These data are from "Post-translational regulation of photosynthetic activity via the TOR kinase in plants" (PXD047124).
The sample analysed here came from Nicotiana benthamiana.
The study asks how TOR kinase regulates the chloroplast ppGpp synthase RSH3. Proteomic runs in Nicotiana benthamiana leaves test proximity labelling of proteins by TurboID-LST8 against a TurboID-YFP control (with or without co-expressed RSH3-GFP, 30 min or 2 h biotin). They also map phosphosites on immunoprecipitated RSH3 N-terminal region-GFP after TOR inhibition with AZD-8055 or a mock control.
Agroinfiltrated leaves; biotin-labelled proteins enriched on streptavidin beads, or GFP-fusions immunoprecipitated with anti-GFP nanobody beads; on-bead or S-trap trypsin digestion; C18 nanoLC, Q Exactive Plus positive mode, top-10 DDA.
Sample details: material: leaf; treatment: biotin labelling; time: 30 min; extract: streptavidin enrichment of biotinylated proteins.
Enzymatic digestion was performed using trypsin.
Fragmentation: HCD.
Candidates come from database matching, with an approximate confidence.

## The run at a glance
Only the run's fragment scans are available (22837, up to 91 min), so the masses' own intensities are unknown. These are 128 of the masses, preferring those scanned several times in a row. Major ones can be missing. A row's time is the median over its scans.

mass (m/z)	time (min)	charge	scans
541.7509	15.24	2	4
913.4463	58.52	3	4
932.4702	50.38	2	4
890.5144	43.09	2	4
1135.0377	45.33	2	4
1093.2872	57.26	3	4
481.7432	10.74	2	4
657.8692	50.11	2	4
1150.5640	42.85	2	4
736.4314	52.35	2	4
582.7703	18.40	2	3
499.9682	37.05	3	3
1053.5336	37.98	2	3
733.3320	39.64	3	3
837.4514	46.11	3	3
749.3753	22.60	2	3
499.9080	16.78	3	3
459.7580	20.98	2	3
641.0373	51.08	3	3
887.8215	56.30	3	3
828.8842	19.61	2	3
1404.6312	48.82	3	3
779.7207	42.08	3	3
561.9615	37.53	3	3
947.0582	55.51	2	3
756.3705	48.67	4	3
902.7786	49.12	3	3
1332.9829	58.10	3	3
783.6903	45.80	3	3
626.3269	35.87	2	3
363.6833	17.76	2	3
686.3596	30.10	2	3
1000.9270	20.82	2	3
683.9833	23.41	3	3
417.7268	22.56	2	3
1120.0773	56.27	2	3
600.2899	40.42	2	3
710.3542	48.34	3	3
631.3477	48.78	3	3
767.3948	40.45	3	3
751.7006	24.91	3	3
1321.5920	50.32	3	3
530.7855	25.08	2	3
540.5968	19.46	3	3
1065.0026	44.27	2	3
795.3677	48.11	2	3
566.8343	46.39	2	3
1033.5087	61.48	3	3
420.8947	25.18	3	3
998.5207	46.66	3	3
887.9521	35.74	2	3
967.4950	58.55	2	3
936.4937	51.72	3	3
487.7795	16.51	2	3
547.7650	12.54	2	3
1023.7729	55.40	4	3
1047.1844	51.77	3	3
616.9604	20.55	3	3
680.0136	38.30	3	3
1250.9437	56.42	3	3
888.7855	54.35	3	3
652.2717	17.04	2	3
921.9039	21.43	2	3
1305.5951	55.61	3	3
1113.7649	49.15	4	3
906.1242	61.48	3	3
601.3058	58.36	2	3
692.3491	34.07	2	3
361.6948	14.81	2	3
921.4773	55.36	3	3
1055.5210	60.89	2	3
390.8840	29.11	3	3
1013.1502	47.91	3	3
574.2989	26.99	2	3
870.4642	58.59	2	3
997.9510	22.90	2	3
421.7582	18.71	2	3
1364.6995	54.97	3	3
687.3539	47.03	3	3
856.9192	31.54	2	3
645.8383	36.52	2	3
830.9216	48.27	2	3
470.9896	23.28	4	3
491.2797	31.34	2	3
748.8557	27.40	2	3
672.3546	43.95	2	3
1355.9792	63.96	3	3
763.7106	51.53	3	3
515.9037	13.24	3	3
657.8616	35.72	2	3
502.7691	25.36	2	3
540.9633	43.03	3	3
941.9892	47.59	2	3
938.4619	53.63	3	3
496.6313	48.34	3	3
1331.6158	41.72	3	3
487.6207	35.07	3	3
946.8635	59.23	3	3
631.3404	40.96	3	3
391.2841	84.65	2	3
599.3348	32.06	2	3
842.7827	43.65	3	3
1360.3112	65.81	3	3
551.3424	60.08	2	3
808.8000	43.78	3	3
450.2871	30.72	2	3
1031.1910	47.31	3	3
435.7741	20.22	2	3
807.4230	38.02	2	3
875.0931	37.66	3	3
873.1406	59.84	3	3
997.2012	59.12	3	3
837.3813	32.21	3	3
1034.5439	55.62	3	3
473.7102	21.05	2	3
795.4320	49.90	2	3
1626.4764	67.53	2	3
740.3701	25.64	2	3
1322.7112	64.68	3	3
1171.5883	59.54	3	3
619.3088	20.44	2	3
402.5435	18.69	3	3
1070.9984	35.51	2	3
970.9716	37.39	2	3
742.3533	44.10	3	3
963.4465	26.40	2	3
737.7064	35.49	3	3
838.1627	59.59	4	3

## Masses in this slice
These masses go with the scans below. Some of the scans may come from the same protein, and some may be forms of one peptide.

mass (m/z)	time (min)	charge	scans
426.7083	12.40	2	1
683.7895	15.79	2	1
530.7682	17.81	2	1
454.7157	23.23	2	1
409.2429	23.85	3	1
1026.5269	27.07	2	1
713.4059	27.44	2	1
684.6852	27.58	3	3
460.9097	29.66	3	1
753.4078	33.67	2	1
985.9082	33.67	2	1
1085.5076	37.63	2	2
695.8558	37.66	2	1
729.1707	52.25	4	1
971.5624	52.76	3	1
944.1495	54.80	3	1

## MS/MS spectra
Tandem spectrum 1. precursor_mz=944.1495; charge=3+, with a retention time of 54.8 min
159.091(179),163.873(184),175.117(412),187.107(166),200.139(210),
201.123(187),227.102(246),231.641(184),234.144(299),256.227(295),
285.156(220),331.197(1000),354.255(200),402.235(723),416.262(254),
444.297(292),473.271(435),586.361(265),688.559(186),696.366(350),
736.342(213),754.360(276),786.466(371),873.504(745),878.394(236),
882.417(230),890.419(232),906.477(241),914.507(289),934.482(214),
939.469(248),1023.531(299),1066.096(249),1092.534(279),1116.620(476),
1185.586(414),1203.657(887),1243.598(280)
Annotation: 234.14 is y2+, 331.20 is y3+, 402.24 is y4+, 473.27 is y5+, 586.36 is y6+, 786.47 is y8+, 873.50 is y9+, 1116.62 is y12+, 1203.66 is y13+, 754.36 is b7+, 1185.59 is b11+, 736.34 is b7-H2O+, 187.11 is internal VS, 201.12 is internal SL, 227.10 is internal PE, 285.16 is internal NLG
Candidate sequences:
1. ADVPELENLGFVEDVSGSVSSLLAAPSK (highly likely)
Source protein: Clustered mitochondria protein homolog (LOC104215106, A0A1U7VMR5, Nicotiana sylvestris)

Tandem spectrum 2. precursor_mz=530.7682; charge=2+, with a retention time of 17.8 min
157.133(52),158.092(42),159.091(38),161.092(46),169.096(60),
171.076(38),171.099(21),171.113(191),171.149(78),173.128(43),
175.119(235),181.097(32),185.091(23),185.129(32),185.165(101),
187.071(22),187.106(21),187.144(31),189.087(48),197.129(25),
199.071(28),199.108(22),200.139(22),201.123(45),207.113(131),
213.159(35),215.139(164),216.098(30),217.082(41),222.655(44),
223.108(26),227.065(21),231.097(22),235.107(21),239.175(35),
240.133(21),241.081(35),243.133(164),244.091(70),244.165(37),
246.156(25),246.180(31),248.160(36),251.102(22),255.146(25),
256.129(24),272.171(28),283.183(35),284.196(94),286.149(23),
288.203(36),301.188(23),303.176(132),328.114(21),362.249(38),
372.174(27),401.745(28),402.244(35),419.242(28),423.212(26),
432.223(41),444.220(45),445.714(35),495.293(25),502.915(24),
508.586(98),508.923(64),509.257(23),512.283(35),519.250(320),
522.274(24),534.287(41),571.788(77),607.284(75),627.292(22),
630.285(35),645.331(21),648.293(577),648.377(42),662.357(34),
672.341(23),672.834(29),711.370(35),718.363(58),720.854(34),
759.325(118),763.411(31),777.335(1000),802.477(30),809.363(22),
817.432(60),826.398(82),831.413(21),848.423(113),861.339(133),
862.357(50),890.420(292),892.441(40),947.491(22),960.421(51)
Annotation: 175.12 is y1+, 246.16 is y2+, 303.18 is y3+, 432.22 is y4+, 519.25 is y5+, 648.29 is y6+, 777.34 is y7+, 890.42 is y8+, 445.71 is y8++, 171.11 is b2+, 284.20 is b3+, 158.09 is y1-NH3+, 286.15 is y3-NH3+, 630.29 is y6-H2O+, 759.33 is y7-H2O+, 187.07 is internal EG, 189.09 is internal ES-CO, 199.07 is internal ES-H2O, 215.14 is internal IE-CO, 217.08 is internal ES, 243.13 is internal IE, 372.17 is internal IEE
Candidate sequences:
1. GLIEESEGAR (almost certain)
Source protein: arginine--tRNA ligase (LOC104226177, A0A1U7WQ67, Nicotiana sylvestris)

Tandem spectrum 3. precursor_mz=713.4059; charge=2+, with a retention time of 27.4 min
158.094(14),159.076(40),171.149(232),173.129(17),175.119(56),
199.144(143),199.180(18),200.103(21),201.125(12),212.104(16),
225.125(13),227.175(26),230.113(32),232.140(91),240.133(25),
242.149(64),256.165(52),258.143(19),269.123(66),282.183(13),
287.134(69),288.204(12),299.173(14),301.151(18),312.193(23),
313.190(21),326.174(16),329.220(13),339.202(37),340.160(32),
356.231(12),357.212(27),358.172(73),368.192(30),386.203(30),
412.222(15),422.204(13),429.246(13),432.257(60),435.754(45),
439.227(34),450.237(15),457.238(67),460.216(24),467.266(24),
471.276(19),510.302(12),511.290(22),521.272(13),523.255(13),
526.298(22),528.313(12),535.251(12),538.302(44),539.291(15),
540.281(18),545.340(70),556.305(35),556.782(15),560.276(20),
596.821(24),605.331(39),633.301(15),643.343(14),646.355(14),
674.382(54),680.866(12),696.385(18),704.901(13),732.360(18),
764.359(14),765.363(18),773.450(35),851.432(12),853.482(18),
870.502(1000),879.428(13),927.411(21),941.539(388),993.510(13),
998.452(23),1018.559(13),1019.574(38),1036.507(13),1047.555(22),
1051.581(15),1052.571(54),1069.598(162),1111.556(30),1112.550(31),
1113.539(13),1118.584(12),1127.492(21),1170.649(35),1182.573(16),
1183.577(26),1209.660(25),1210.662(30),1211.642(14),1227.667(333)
Annotation: 175.12 is y1+, 288.20 is y2+, 432.26 is y4+, 545.34 is y5+, 674.38 is y6+, 773.45 is y7+, 870.50 is y8+, 435.75 is y8++, 941.54 is y9+, 471.28 is y9++, 1069.60 is y10+, 1170.65 is y11+, 1227.67 is y12+, 199.14 is b2+, 256.17 is b3+, 357.21 is b4+, 556.31 is b6+, 1051.58 is b11+, 158.09 is y1-NH3+, 528.31 is y5-NH3+, 853.48 is y8-NH3+, 1052.57 is y10-NH3+, 526.30 is y10-H2O++, 1209.66 is y12-H2O+, 605.33 is y12-H2O++, 339.20 is b4-H2O+, 467.27 is b5-H2O+, 538.30 is b6-H2O+, 171.15 is a2+, 329.22 is a4+, 159.08 is internal GT, 173.13 is internal SL-CO, 200.10 is internal QA, 201.13 is internal SL, 212.10 is internal TQ-H2O, 230.11 is internal TQ, 240.13 is internal VGT-H2O, 258.14 is internal VGT, 269.12 is internal GTQ-H2O, 287.13 is internal GTQ, 301.15 is internal TQA, 358.17 is internal GTQA, 386.20 is internal VGTQ, 1210.66 is y12-H2O+ isotope
Candidate sequences:
1. VVGTQAPVELGSLR (almost certain)
Source protein: GDP-mannose 3,5-epimerase 1-like (LOC104217072, A0A1U7VUE1, Nicotiana sylvestris)

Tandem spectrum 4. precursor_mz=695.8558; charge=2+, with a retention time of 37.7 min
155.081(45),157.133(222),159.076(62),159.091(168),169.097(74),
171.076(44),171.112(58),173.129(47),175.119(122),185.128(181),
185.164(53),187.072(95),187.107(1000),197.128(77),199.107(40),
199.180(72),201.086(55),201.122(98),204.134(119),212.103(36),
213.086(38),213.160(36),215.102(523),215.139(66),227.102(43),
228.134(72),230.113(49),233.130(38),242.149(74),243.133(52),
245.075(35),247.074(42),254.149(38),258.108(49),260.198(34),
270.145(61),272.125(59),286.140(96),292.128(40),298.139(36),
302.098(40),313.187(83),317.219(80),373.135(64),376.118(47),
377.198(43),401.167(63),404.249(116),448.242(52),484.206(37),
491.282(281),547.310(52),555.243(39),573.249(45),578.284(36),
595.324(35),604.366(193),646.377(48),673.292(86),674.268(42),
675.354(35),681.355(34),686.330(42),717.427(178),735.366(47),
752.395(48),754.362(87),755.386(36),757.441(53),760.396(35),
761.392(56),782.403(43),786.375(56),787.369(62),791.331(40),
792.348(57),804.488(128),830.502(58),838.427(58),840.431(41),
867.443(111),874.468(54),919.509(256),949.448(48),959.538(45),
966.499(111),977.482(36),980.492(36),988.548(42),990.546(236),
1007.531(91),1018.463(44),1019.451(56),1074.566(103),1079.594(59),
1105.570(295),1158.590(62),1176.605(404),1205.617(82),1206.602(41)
Annotation: 204.13 is y2+, 317.22 is y3+, 404.25 is y4+, 491.28 is y5+, 604.37 is y6+, 804.49 is y8+, 919.51 is y9+, 990.55 is y10+, 1105.57 is y11+, 1176.61 is y12+, 215.10 is b2+, 286.14 is b3+, 401.17 is b4+, 674.27 is b7+, 1158.59 is y12-H2O+, 187.11 is a2+, 159.08 is internal AD-CO, 171.11 is internal VA, 173.13 is internal SL-CO, 187.07 is internal AD, 201.12 is internal SL, 258.11 is internal ADA, 302.10 is internal DAD, 373.14 is internal ADAD
Candidate sequences:
1. DVADADSLISSLGK (almost certain)
Source protein: monodehydroascorbate reductase (NADH) (LOC104223412, A0A1U7W3H4, Nicotiana sylvestris)

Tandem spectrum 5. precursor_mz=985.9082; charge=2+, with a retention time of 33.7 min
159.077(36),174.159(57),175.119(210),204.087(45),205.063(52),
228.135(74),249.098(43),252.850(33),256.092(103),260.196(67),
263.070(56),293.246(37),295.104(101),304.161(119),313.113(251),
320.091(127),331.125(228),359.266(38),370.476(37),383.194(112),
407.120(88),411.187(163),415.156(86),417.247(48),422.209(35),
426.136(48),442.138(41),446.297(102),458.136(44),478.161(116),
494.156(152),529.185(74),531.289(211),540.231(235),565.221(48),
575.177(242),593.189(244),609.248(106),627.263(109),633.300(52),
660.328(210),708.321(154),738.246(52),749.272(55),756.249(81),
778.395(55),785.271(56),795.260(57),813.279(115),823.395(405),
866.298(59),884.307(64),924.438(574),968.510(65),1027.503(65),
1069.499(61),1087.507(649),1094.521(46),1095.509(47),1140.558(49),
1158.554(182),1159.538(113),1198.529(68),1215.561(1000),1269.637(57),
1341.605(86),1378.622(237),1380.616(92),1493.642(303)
Annotation: 175.12 is y1+, 304.16 is y2+, 417.25 is y3+, 531.29 is y4+, 660.33 is y5+, 823.40 is y6+, 924.44 is y7+, 1087.51 is y8+, 1158.55 is y9+, 1215.56 is y10+, 1378.62 is y11+, 1493.64 is y12+, 1069.50 is y8-H2O+, 1198.53 is y10-NH3+, 228.14 is internal NL
Candidate sequences:
1. GSSGGMDYGAYTYENLER picked at isotope +1 (highly likely)
Source protein: GDP-mannose 3,5-epimerase 1-like (LOC104217072, A0A1U7VUE1, Nicotiana sylvestris)

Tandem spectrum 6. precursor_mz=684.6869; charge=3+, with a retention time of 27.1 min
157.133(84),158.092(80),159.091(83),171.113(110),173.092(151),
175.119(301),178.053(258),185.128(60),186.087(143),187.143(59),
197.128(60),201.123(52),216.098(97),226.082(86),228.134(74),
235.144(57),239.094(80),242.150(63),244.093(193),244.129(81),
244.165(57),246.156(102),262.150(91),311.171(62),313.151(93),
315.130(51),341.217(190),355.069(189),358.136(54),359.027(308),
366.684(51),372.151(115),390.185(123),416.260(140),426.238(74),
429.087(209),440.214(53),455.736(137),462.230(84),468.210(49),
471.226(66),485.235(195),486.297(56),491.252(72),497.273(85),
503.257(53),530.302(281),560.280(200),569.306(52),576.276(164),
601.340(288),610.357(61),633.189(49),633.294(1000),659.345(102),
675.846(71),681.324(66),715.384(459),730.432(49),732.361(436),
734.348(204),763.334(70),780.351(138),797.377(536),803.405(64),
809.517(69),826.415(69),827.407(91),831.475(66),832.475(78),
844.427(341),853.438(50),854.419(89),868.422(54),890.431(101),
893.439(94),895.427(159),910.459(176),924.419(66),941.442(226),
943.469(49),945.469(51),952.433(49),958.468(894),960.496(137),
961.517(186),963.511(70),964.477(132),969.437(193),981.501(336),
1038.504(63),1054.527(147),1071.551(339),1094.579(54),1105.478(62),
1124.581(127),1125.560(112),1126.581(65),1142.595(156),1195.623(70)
Annotation: 175.12 is y1+, 246.16 is y2+, 416.26 is y4+, 530.30 is y5+, 601.34 is y6+, 715.38 is y7+, 844.43 is y8+, 958.47 is y9+, 1071.55 is y10+, 1142.60 is y11+, 171.11 is b2+, 242.15 is b3+, 485.24 is b5+, 797.38 is b8+, 910.46 is b9+, 981.50 is b10+, 1094.58 is b11+, 158.09 is y1-NH3+, 826.42 is y8-H2O+, 827.41 is y8-NH3+, 941.44 is y9-NH3+, 471.23 is y9-NH3++, 1054.53 is y10-NH3+, 1124.58 is y11-H2O+, 1125.56 is y11-NH3+, 468.21 is b5-NH3+, 780.35 is b8-NH3+, 893.44 is b9-NH3+, 964.48 is b10-NH3+, 157.13 is internal LA-CO, 185.13 is internal LA, 186.09 is internal AN, 216.10 is internal SQ, 226.08 is internal NE-H2O, 228.13 is internal IN, 244.09 is internal NE, 313.15 is internal PSQ, 315.13 is internal ANE, 358.14 is internal NEN, 372.15 is internal GANE, 497.27 is internal PSQLA, 610.36 is internal PSQLAI
Candidate sequences:
1. IGANEPSQLAINENANGLAR (almost certain)
Source protein: Fructose-bisphosphate aldolase (LOC104236811, A0A1U7XHJ7, Nicotiana sylvestris)

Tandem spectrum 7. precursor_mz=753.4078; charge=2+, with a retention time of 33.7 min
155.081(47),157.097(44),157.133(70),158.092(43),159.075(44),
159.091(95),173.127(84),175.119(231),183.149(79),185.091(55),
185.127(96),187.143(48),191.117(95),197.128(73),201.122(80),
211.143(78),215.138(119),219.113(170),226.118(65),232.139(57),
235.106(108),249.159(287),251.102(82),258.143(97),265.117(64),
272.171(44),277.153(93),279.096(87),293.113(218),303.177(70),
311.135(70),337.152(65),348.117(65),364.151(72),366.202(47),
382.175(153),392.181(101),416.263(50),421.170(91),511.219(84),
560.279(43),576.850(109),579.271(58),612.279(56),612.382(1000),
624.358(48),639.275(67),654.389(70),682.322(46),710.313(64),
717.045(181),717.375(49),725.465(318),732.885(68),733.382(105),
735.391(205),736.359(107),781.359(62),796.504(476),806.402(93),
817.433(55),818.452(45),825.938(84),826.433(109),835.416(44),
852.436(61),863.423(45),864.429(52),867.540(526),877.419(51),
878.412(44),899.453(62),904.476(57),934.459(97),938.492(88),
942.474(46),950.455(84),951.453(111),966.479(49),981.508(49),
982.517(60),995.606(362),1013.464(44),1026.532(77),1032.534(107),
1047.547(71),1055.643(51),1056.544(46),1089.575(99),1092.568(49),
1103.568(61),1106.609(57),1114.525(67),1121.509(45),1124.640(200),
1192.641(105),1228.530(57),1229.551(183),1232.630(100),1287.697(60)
Annotation: 175.12 is y1+, 232.14 is y2+, 303.18 is y3+, 416.26 is y4+, 612.38 is y6+, 725.47 is y7+, 796.50 is y8+, 867.54 is y9+, 995.61 is y10+, 1124.64 is y11+, 1287.70 is y12+, 219.11 is b2+, 382.18 is b3+, 511.22 is b4+, 639.28 is b5+, 710.31 is b6+, 781.36 is b7+, 158.09 is y1-NH3+, 191.12 is a2+, 682.32 is a6+, 364.15 is internal AYE, 421.17 is internal YEQ
Candidate sequences:
1. FAYEQAAIPVIAGR (almost certain)
Source protein: proline--tRNA ligase (LOC104236076, A0A1U7XF00, Nicotiana sylvestris)

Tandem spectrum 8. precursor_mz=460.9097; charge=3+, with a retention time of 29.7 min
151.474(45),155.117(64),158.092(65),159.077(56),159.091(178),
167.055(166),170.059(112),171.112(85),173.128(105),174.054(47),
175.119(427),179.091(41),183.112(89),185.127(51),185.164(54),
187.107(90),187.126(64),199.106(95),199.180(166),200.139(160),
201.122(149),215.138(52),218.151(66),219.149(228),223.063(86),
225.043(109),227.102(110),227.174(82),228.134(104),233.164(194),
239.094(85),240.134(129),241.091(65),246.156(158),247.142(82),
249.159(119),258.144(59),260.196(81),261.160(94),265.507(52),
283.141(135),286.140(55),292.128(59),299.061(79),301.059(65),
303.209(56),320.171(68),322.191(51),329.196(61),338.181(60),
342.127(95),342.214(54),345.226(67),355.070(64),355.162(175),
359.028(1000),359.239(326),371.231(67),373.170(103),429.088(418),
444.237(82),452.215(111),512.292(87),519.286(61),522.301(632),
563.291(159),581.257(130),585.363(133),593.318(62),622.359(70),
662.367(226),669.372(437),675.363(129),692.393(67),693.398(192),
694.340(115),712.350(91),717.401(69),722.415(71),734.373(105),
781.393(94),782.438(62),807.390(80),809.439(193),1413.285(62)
Annotation: 175.12 is y1+, 246.16 is y2+, 359.24 is y3+, 522.30 is y4+, 669.37 is y5+, 258.14 is b2+, 373.17 is b3+, 712.35 is b6+, 158.09 is y1-NH3+, 342.21 is y3-NH3+, 240.13 is b2-H2O+, 355.16 is b3-H2O+, 452.22 is b4-H2O+, 227.10 is b4-NH3++, 581.26 is b5-H2O+, 694.34 is b6-H2O+, 342.13 is internal DPE
Candidate sequences:
1. EKDPELFYLAR (almost certain)
Source protein: L-galactonolactone dehydrogenase, mitochondrial-like isoform X1 (LOC107793071, A0AC58SNL1, Nicotiana tabacum)

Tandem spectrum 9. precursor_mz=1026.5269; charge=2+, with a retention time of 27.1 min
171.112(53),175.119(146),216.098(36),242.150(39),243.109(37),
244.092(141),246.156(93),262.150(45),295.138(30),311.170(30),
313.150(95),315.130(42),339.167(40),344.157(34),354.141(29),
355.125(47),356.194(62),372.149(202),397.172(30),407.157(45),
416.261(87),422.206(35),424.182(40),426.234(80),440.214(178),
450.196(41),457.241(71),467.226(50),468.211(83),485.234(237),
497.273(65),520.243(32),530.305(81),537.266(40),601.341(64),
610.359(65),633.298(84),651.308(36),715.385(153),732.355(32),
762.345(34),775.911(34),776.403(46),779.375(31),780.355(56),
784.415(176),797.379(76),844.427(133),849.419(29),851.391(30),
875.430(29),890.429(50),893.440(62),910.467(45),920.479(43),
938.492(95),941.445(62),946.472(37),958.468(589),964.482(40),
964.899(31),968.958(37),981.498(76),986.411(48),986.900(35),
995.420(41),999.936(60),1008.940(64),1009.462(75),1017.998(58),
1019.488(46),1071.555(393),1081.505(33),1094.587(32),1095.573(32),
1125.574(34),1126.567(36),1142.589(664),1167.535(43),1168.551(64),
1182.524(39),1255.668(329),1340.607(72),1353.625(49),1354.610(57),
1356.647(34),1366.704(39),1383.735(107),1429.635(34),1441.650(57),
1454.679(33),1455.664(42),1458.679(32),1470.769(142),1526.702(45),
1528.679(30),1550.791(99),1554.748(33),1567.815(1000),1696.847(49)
The same neutral mass as scan 6, in a different charge state and at about the same time. The peaks in common include scan 6's y4+, y5+, y6+, y7+, y8+, y9+, y10+ and y11+.
Annotation: 175.12 is y1+, 246.16 is y2+, 416.26 is y4+, 530.31 is y5+, 601.34 is y6+, 715.39 is y7+, 844.43 is y8+, 958.47 is y9+, 1071.56 is y10+, 1142.59 is y11+, 1255.67 is y12+, 1383.74 is y13+, 1470.77 is y14+, 1567.82 is y15+, 784.42 is y15++, 1696.85 is y16+, 171.11 is b2+, 242.15 is b3+, 356.19 is b4+, 485.23 is b5+, 797.38 is b8+, 910.47 is b9+, 981.50 is b10+, 1094.59 is b11+, 941.45 is y9-NH3+, 1125.57 is y11-NH3+, 1366.70 is y13-NH3+, 1550.79 is y15-NH3+, 339.17 is b4-NH3+, 467.23 is b5-H2O+, 468.21 is b5-NH3+, 651.31 is b7-H2O+, 779.38 is b8-H2O+, 780.36 is b8-NH3+, 893.44 is b9-NH3+, 964.48 is b10-NH3+, 457.24 is a5+, 216.10 is internal SQ, 243.11 is internal GAN, 244.09 is internal NE, 295.14 is internal PSQ-H2O, 313.15 is internal PSQ, 315.13 is internal ANE, 372.15 is internal GANE, 426.23 is internal PSQL, 497.27 is internal PSQLA, 610.36 is internal PSQLAI
Candidate sequences:
1. IGANEPSQLAINENANGLAR (almost certain)
Source protein: Fructose-bisphosphate aldolase (LOC104236811, A0A1U7XHJ7, Nicotiana sylvestris)

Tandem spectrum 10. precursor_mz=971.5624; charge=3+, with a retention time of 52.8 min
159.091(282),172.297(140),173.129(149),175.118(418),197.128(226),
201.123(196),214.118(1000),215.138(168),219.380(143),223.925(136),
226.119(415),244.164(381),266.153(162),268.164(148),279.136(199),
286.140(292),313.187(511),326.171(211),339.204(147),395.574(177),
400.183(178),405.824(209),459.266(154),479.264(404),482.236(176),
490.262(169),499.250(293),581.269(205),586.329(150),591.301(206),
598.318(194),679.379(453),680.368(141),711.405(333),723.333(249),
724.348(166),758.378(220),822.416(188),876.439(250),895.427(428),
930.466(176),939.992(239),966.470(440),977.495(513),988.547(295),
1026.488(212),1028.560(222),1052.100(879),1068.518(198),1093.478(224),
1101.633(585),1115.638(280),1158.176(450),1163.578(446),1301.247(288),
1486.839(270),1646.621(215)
Annotation: 244.16 is y2+, 988.55 is y9+, 1101.63 is y10+, 1052.10 is y21++, 1158.18 is y23++, 214.12 is b2+, 313.19 is b3+, 499.25 is b5+, 598.32 is b6+, 711.41 is b7+, 286.14 is internal VAD, 400.18 is internal NVAD
Candidate sequences:
1. VNVADVIVPVVGGHAGITILPLFSQATPK (highly likely)
Source protein: Malate dehydrogenase (LOC104212592, A0A1U7VD24, Nicotiana sylvestris)

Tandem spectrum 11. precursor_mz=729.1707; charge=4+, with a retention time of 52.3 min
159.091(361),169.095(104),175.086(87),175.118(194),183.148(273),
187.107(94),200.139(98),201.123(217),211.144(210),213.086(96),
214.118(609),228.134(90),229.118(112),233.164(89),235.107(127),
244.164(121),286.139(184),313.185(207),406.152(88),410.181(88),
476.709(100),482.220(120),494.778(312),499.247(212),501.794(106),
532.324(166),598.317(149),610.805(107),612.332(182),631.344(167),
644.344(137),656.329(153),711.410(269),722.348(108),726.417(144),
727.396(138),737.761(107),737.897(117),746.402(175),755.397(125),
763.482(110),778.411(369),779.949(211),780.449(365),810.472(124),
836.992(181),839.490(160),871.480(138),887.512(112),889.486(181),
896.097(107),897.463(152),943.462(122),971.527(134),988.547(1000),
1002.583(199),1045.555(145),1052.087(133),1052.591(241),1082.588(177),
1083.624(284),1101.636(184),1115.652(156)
Annotation: 244.16 is y2+, 631.34 is y6+, 778.41 is y7+, 988.55 is y9+, 494.78 is y9++, 1101.64 is y10+, 1052.09 is y21++, 214.12 is b2+, 313.19 is b3+, 499.25 is b5+, 598.32 is b6+, 711.41 is b7+, 810.47 is b8+, 971.53 is y9-NH3+, 1083.62 is y10-H2O+, 482.22 is b5-NH3+, 1002.58 is b21-H2O++, 286.14 is internal VAD, 644.34 is internal PLFSQA, 1052.59 is y21++ isotope
Candidate sequences:
1. VNVADVIVPVVGGHAGITILPLFSQATPK picked at isotope +1 (highly likely)
Source protein: Malate dehydrogenase (LOC104212592, A0A1U7VD24, Nicotiana sylvestris)

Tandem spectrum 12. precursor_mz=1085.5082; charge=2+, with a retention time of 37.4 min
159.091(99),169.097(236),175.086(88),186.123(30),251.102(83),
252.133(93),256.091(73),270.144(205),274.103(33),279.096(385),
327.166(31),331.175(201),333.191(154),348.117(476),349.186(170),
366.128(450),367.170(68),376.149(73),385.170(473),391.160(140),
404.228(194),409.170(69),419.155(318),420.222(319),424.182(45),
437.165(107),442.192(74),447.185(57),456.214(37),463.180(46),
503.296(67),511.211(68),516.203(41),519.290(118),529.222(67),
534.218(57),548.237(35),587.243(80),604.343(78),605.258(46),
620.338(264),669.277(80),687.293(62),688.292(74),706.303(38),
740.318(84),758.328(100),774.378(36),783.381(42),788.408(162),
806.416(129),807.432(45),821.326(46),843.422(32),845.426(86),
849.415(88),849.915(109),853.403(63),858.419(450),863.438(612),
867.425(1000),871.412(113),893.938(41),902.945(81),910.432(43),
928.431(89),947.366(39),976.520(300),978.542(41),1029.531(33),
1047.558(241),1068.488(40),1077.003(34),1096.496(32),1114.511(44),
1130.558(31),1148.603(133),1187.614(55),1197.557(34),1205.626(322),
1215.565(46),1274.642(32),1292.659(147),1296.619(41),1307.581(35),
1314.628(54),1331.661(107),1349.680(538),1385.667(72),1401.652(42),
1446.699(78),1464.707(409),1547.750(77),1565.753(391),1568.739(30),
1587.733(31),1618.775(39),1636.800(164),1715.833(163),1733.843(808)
Annotation: nothing assigned
Candidate sequences: unassigned

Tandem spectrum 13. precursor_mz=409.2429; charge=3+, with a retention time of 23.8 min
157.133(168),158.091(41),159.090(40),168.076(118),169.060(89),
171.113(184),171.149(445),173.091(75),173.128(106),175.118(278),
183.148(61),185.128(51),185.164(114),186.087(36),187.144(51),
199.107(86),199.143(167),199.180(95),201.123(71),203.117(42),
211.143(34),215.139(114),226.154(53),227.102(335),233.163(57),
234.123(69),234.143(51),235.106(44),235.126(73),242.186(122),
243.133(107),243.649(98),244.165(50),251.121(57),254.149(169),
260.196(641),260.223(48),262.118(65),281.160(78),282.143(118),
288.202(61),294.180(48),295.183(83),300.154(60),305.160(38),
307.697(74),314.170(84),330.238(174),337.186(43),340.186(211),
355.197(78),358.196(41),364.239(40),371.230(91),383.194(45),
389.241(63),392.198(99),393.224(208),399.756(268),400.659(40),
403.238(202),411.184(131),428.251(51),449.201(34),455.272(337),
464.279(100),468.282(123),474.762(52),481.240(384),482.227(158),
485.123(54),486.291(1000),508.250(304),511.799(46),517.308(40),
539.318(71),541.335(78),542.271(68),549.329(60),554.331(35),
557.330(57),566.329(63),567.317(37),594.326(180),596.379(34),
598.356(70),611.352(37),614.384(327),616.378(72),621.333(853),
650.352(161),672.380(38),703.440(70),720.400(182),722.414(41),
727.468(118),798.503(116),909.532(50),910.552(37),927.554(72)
Annotation: 260.20 is y2+, 389.24 is y3+, 486.29 is y4+, 243.65 is y4++, 614.38 is y5+, 307.70 is y5++, 727.47 is y6+, 364.24 is y6++, 798.50 is y7+, 399.76 is y7++, 927.55 is y8+, 464.28 is y8++, 549.33 is y10++, 186.09 is b2+, 242.19 is y2-H2O+, 371.23 is y3-H2O+, 468.28 is y4-H2O+, 596.38 is y5-H2O+, 909.53 is y8-H2O+, 455.27 is y8-H2O++, 168.08 is b2-H2O+, 169.06 is b2-NH3+, 281.16 is b3-H2O+, 282.14 is b3-NH3+, 411.18 is b4-NH3+, 481.24 is b5-H2O+, 482.23 is b5-NH3+, 594.33 is b6-H2O+, 722.41 is b7-H2O+, 474.76 is b9-H2O++, 158.09 is a2+, 403.24 is p-H2O+++, 157.13 is internal AL-CO, 171.11 is internal GL, 185.13 is internal AL, 199.11 is internal PE-CO, 215.14 is internal LE-CO, 226.15 is internal KP, 227.10 is internal PE, 243.13 is internal LE, 300.15 is internal GLE, 314.17 is internal LEA, 337.19 is internal KPE-H2O, 340.19 is internal PEL, 355.20 is internal KPE
Candidate sequences:
1. QGLEALKPELK (almost certain)
Source protein: Malate dehydrogenase (LOC104212592, A0A1U7VD24, Nicotiana sylvestris)

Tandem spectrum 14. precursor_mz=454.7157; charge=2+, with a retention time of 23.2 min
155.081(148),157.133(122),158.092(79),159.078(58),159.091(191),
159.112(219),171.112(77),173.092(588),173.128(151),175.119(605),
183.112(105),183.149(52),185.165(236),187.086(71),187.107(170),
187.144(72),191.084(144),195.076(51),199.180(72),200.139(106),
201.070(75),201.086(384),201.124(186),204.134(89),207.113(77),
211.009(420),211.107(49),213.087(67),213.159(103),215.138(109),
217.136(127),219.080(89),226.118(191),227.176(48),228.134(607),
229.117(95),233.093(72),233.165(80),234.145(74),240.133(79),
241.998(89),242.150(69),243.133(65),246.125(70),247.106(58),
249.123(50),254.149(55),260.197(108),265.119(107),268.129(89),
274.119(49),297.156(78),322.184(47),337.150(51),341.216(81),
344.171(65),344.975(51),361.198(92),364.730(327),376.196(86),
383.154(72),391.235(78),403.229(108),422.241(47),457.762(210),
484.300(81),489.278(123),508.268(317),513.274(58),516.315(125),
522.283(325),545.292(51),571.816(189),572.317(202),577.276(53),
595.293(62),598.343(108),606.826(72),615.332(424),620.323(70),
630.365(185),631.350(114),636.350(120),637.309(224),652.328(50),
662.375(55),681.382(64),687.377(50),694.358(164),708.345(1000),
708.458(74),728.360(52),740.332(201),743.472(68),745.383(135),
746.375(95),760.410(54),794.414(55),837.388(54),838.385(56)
Annotation: 175.12 is y1+, 361.20 is y2+, 508.27 is y3+, 637.31 is y4+, 708.35 is y5+, 837.39 is y6+, 201.09 is b2+, 158.09 is y1-NH3+, 344.17 is y2-NH3+, 383.15 is b4-H2O+, 173.09 is a2+, 159.09 is imm. W, 838.39 is y6+ isotope
Candidate sequences:
1. AEAEFWR (almost certain)
Source protein: L-galactonolactone dehydrogenase, mitochondrial-like isoform X1 (LOC107793071, A0AC58SNL1, Nicotiana tabacum)

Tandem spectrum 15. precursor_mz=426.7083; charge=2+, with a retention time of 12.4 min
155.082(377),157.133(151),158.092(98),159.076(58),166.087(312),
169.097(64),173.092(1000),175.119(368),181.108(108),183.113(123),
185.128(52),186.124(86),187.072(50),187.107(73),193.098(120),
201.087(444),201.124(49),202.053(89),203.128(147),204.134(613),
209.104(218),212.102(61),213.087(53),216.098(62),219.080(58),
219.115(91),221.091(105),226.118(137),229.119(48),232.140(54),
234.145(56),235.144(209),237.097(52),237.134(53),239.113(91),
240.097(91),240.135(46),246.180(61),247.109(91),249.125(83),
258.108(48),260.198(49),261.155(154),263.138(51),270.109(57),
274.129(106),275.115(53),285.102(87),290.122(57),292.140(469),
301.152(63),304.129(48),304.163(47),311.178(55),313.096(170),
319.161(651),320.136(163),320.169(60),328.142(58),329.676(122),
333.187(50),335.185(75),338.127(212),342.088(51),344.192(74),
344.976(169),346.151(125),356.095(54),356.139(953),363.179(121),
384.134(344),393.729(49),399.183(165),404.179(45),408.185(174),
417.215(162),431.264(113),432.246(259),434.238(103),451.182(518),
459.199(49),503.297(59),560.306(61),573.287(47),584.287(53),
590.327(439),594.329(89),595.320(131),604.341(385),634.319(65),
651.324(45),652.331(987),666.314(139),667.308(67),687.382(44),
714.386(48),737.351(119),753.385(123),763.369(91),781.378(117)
Annotation: 204.13 is y2+, 319.16 is y3+, 432.25 is y4+, 652.33 is y6+, 781.38 is y7+, 201.09 is b2+, 258.11 is b3+, 186.12 is y2-H2O+, 187.11 is y2-NH3+, 301.15 is y3-H2O+, 634.32 is y6-H2O+, 763.37 is y7-H2O+, 240.10 is b3-H2O+, 173.09 is a2+
Candidate sequences:
1. AEGYIDGK (almost certain)
Source protein: a variant or close relative of 3-oxoacyl-[acyl-carrier-protein] synthase I, chloroplastic (LOC104246986, A0A1U7YQU4, Nicotiana sylvestris)

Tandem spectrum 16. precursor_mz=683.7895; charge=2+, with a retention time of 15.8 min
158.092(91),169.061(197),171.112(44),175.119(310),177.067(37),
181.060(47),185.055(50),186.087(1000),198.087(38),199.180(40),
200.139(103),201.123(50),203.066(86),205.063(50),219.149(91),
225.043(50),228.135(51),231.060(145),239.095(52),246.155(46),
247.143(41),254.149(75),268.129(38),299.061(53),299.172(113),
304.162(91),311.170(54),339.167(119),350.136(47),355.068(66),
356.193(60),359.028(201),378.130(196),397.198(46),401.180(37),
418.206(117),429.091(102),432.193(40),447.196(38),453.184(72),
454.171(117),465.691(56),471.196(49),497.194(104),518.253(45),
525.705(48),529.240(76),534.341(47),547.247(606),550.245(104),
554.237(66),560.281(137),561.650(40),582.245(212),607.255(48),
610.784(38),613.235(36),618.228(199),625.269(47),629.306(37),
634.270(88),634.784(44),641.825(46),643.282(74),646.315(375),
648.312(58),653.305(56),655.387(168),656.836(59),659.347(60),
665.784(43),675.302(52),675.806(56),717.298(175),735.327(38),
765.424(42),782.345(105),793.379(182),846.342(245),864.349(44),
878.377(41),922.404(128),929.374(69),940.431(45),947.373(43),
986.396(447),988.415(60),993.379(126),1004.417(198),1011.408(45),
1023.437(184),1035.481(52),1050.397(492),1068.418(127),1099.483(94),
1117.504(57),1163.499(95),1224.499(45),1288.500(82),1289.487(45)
Annotation: 175.12 is y1+, 304.16 is y2+, 418.21 is y3+, 646.32 is y5+, 922.40 is y7+, 1035.48 is y8+, 203.07 is b2+, 158.09 is y1-NH3+, 401.18 is y3-NH3+, 453.18 is y7-NH3++, 185.06 is b2-H2O+
Candidate sequences:
1. DSELM(ox)EEVNER (about even)
2. DSELM(ox)EVENER (less likely)
Source protein: Uncharacterized protein LOC107789128 isoform X1 (LOC107789128, A0A1S3ZPU8, Nicotiana tabacum), if the peptide is right

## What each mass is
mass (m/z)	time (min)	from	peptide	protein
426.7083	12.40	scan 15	AEGYIDGK	a variant or close relative of 3-oxoacyl-[acyl-carrier-protein] synthase I, chloroplastic (A0A1U7YQU4)
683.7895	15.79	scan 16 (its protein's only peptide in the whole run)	DSELM(ox)EEVNER (uncertain)	Uncharacterized protein LOC107789128 isoform X1 (A0A1S3ZPU8), if the peptide is right (rests on one peptide)
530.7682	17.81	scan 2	GLIEESEGAR	arginine--tRNA ligase (A0A1U7WQ67)
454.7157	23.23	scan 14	AEAEFWR	L-galactonolactone dehydrogenase, mitochondrial-like isoform X1 (A0AC58SNL1)
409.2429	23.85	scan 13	QGLEALKPELK	Malate dehydrogenase (A0A1U7VD24)
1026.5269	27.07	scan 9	IGANEPSQLAINENANGLAR	Fructose-bisphosphate aldolase (A0A1U7XHJ7)
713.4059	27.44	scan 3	VVGTQAPVELGSLR	GDP-mannose 3,5-epimerase 1-like (A0A1U7VUE1)
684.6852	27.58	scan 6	IGANEPSQLAINENANGLAR	Fructose-bisphosphate aldolase (A0A1U7XHJ7)
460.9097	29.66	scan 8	EKDPELFYLAR	L-galactonolactone dehydrogenase, mitochondrial-like isoform X1 (A0AC58SNL1)
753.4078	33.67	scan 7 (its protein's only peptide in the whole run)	FAYEQAAIPVIAGR	proline--tRNA ligase (A0A1U7XF00) (rests on one peptide)
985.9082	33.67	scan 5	GSSGGMDYGAYTYENLER picked at isotope +1	GDP-mannose 3,5-epimerase 1-like (A0A1U7VUE1)
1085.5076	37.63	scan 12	unlabelled	-
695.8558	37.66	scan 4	DVADADSLISSLGK	monodehydroascorbate reductase (NADH) (A0A1U7W3H4)
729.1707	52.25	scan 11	VNVADVIVPVVGGHAGITILPLFSQATPK picked at isotope +1	Malate dehydrogenase (A0A1U7VD24)
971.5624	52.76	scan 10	VNVADVIVPVVGGHAGITILPLFSQATPK	Malate dehydrogenase (A0A1U7VD24)
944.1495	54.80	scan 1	ADVPELENLGFVEDVSGSVSSLLAAPSK	Clustered mitochondria protein homolog (A0A1U7VMR5)

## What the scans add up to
- Scans 3 and 5: 2 peptides of GDP-mannose 3,5-epimerase 1-like (LOC104217072, A0A1U7VUE1, Nicotiana sylvestris). These scans cover residues 2-19 and 357-370 of its 376 residues.
- Scans 8 and 14: 2 peptides of L-galactonolactone dehydrogenase, mitochondrial-like isoform X1 (LOC107793071, A0AC58SNL1, Nicotiana tabacum). These scans cover residues 245-255 and 398-404 of its 592 residues.
- Scans 10, 11 and 13: 2 peptides of Malate dehydrogenase (LOC104212592, A0A1U7VD24, Nicotiana sylvestris). These scans cover residues 191-219 and 318-328 of its 341 residues.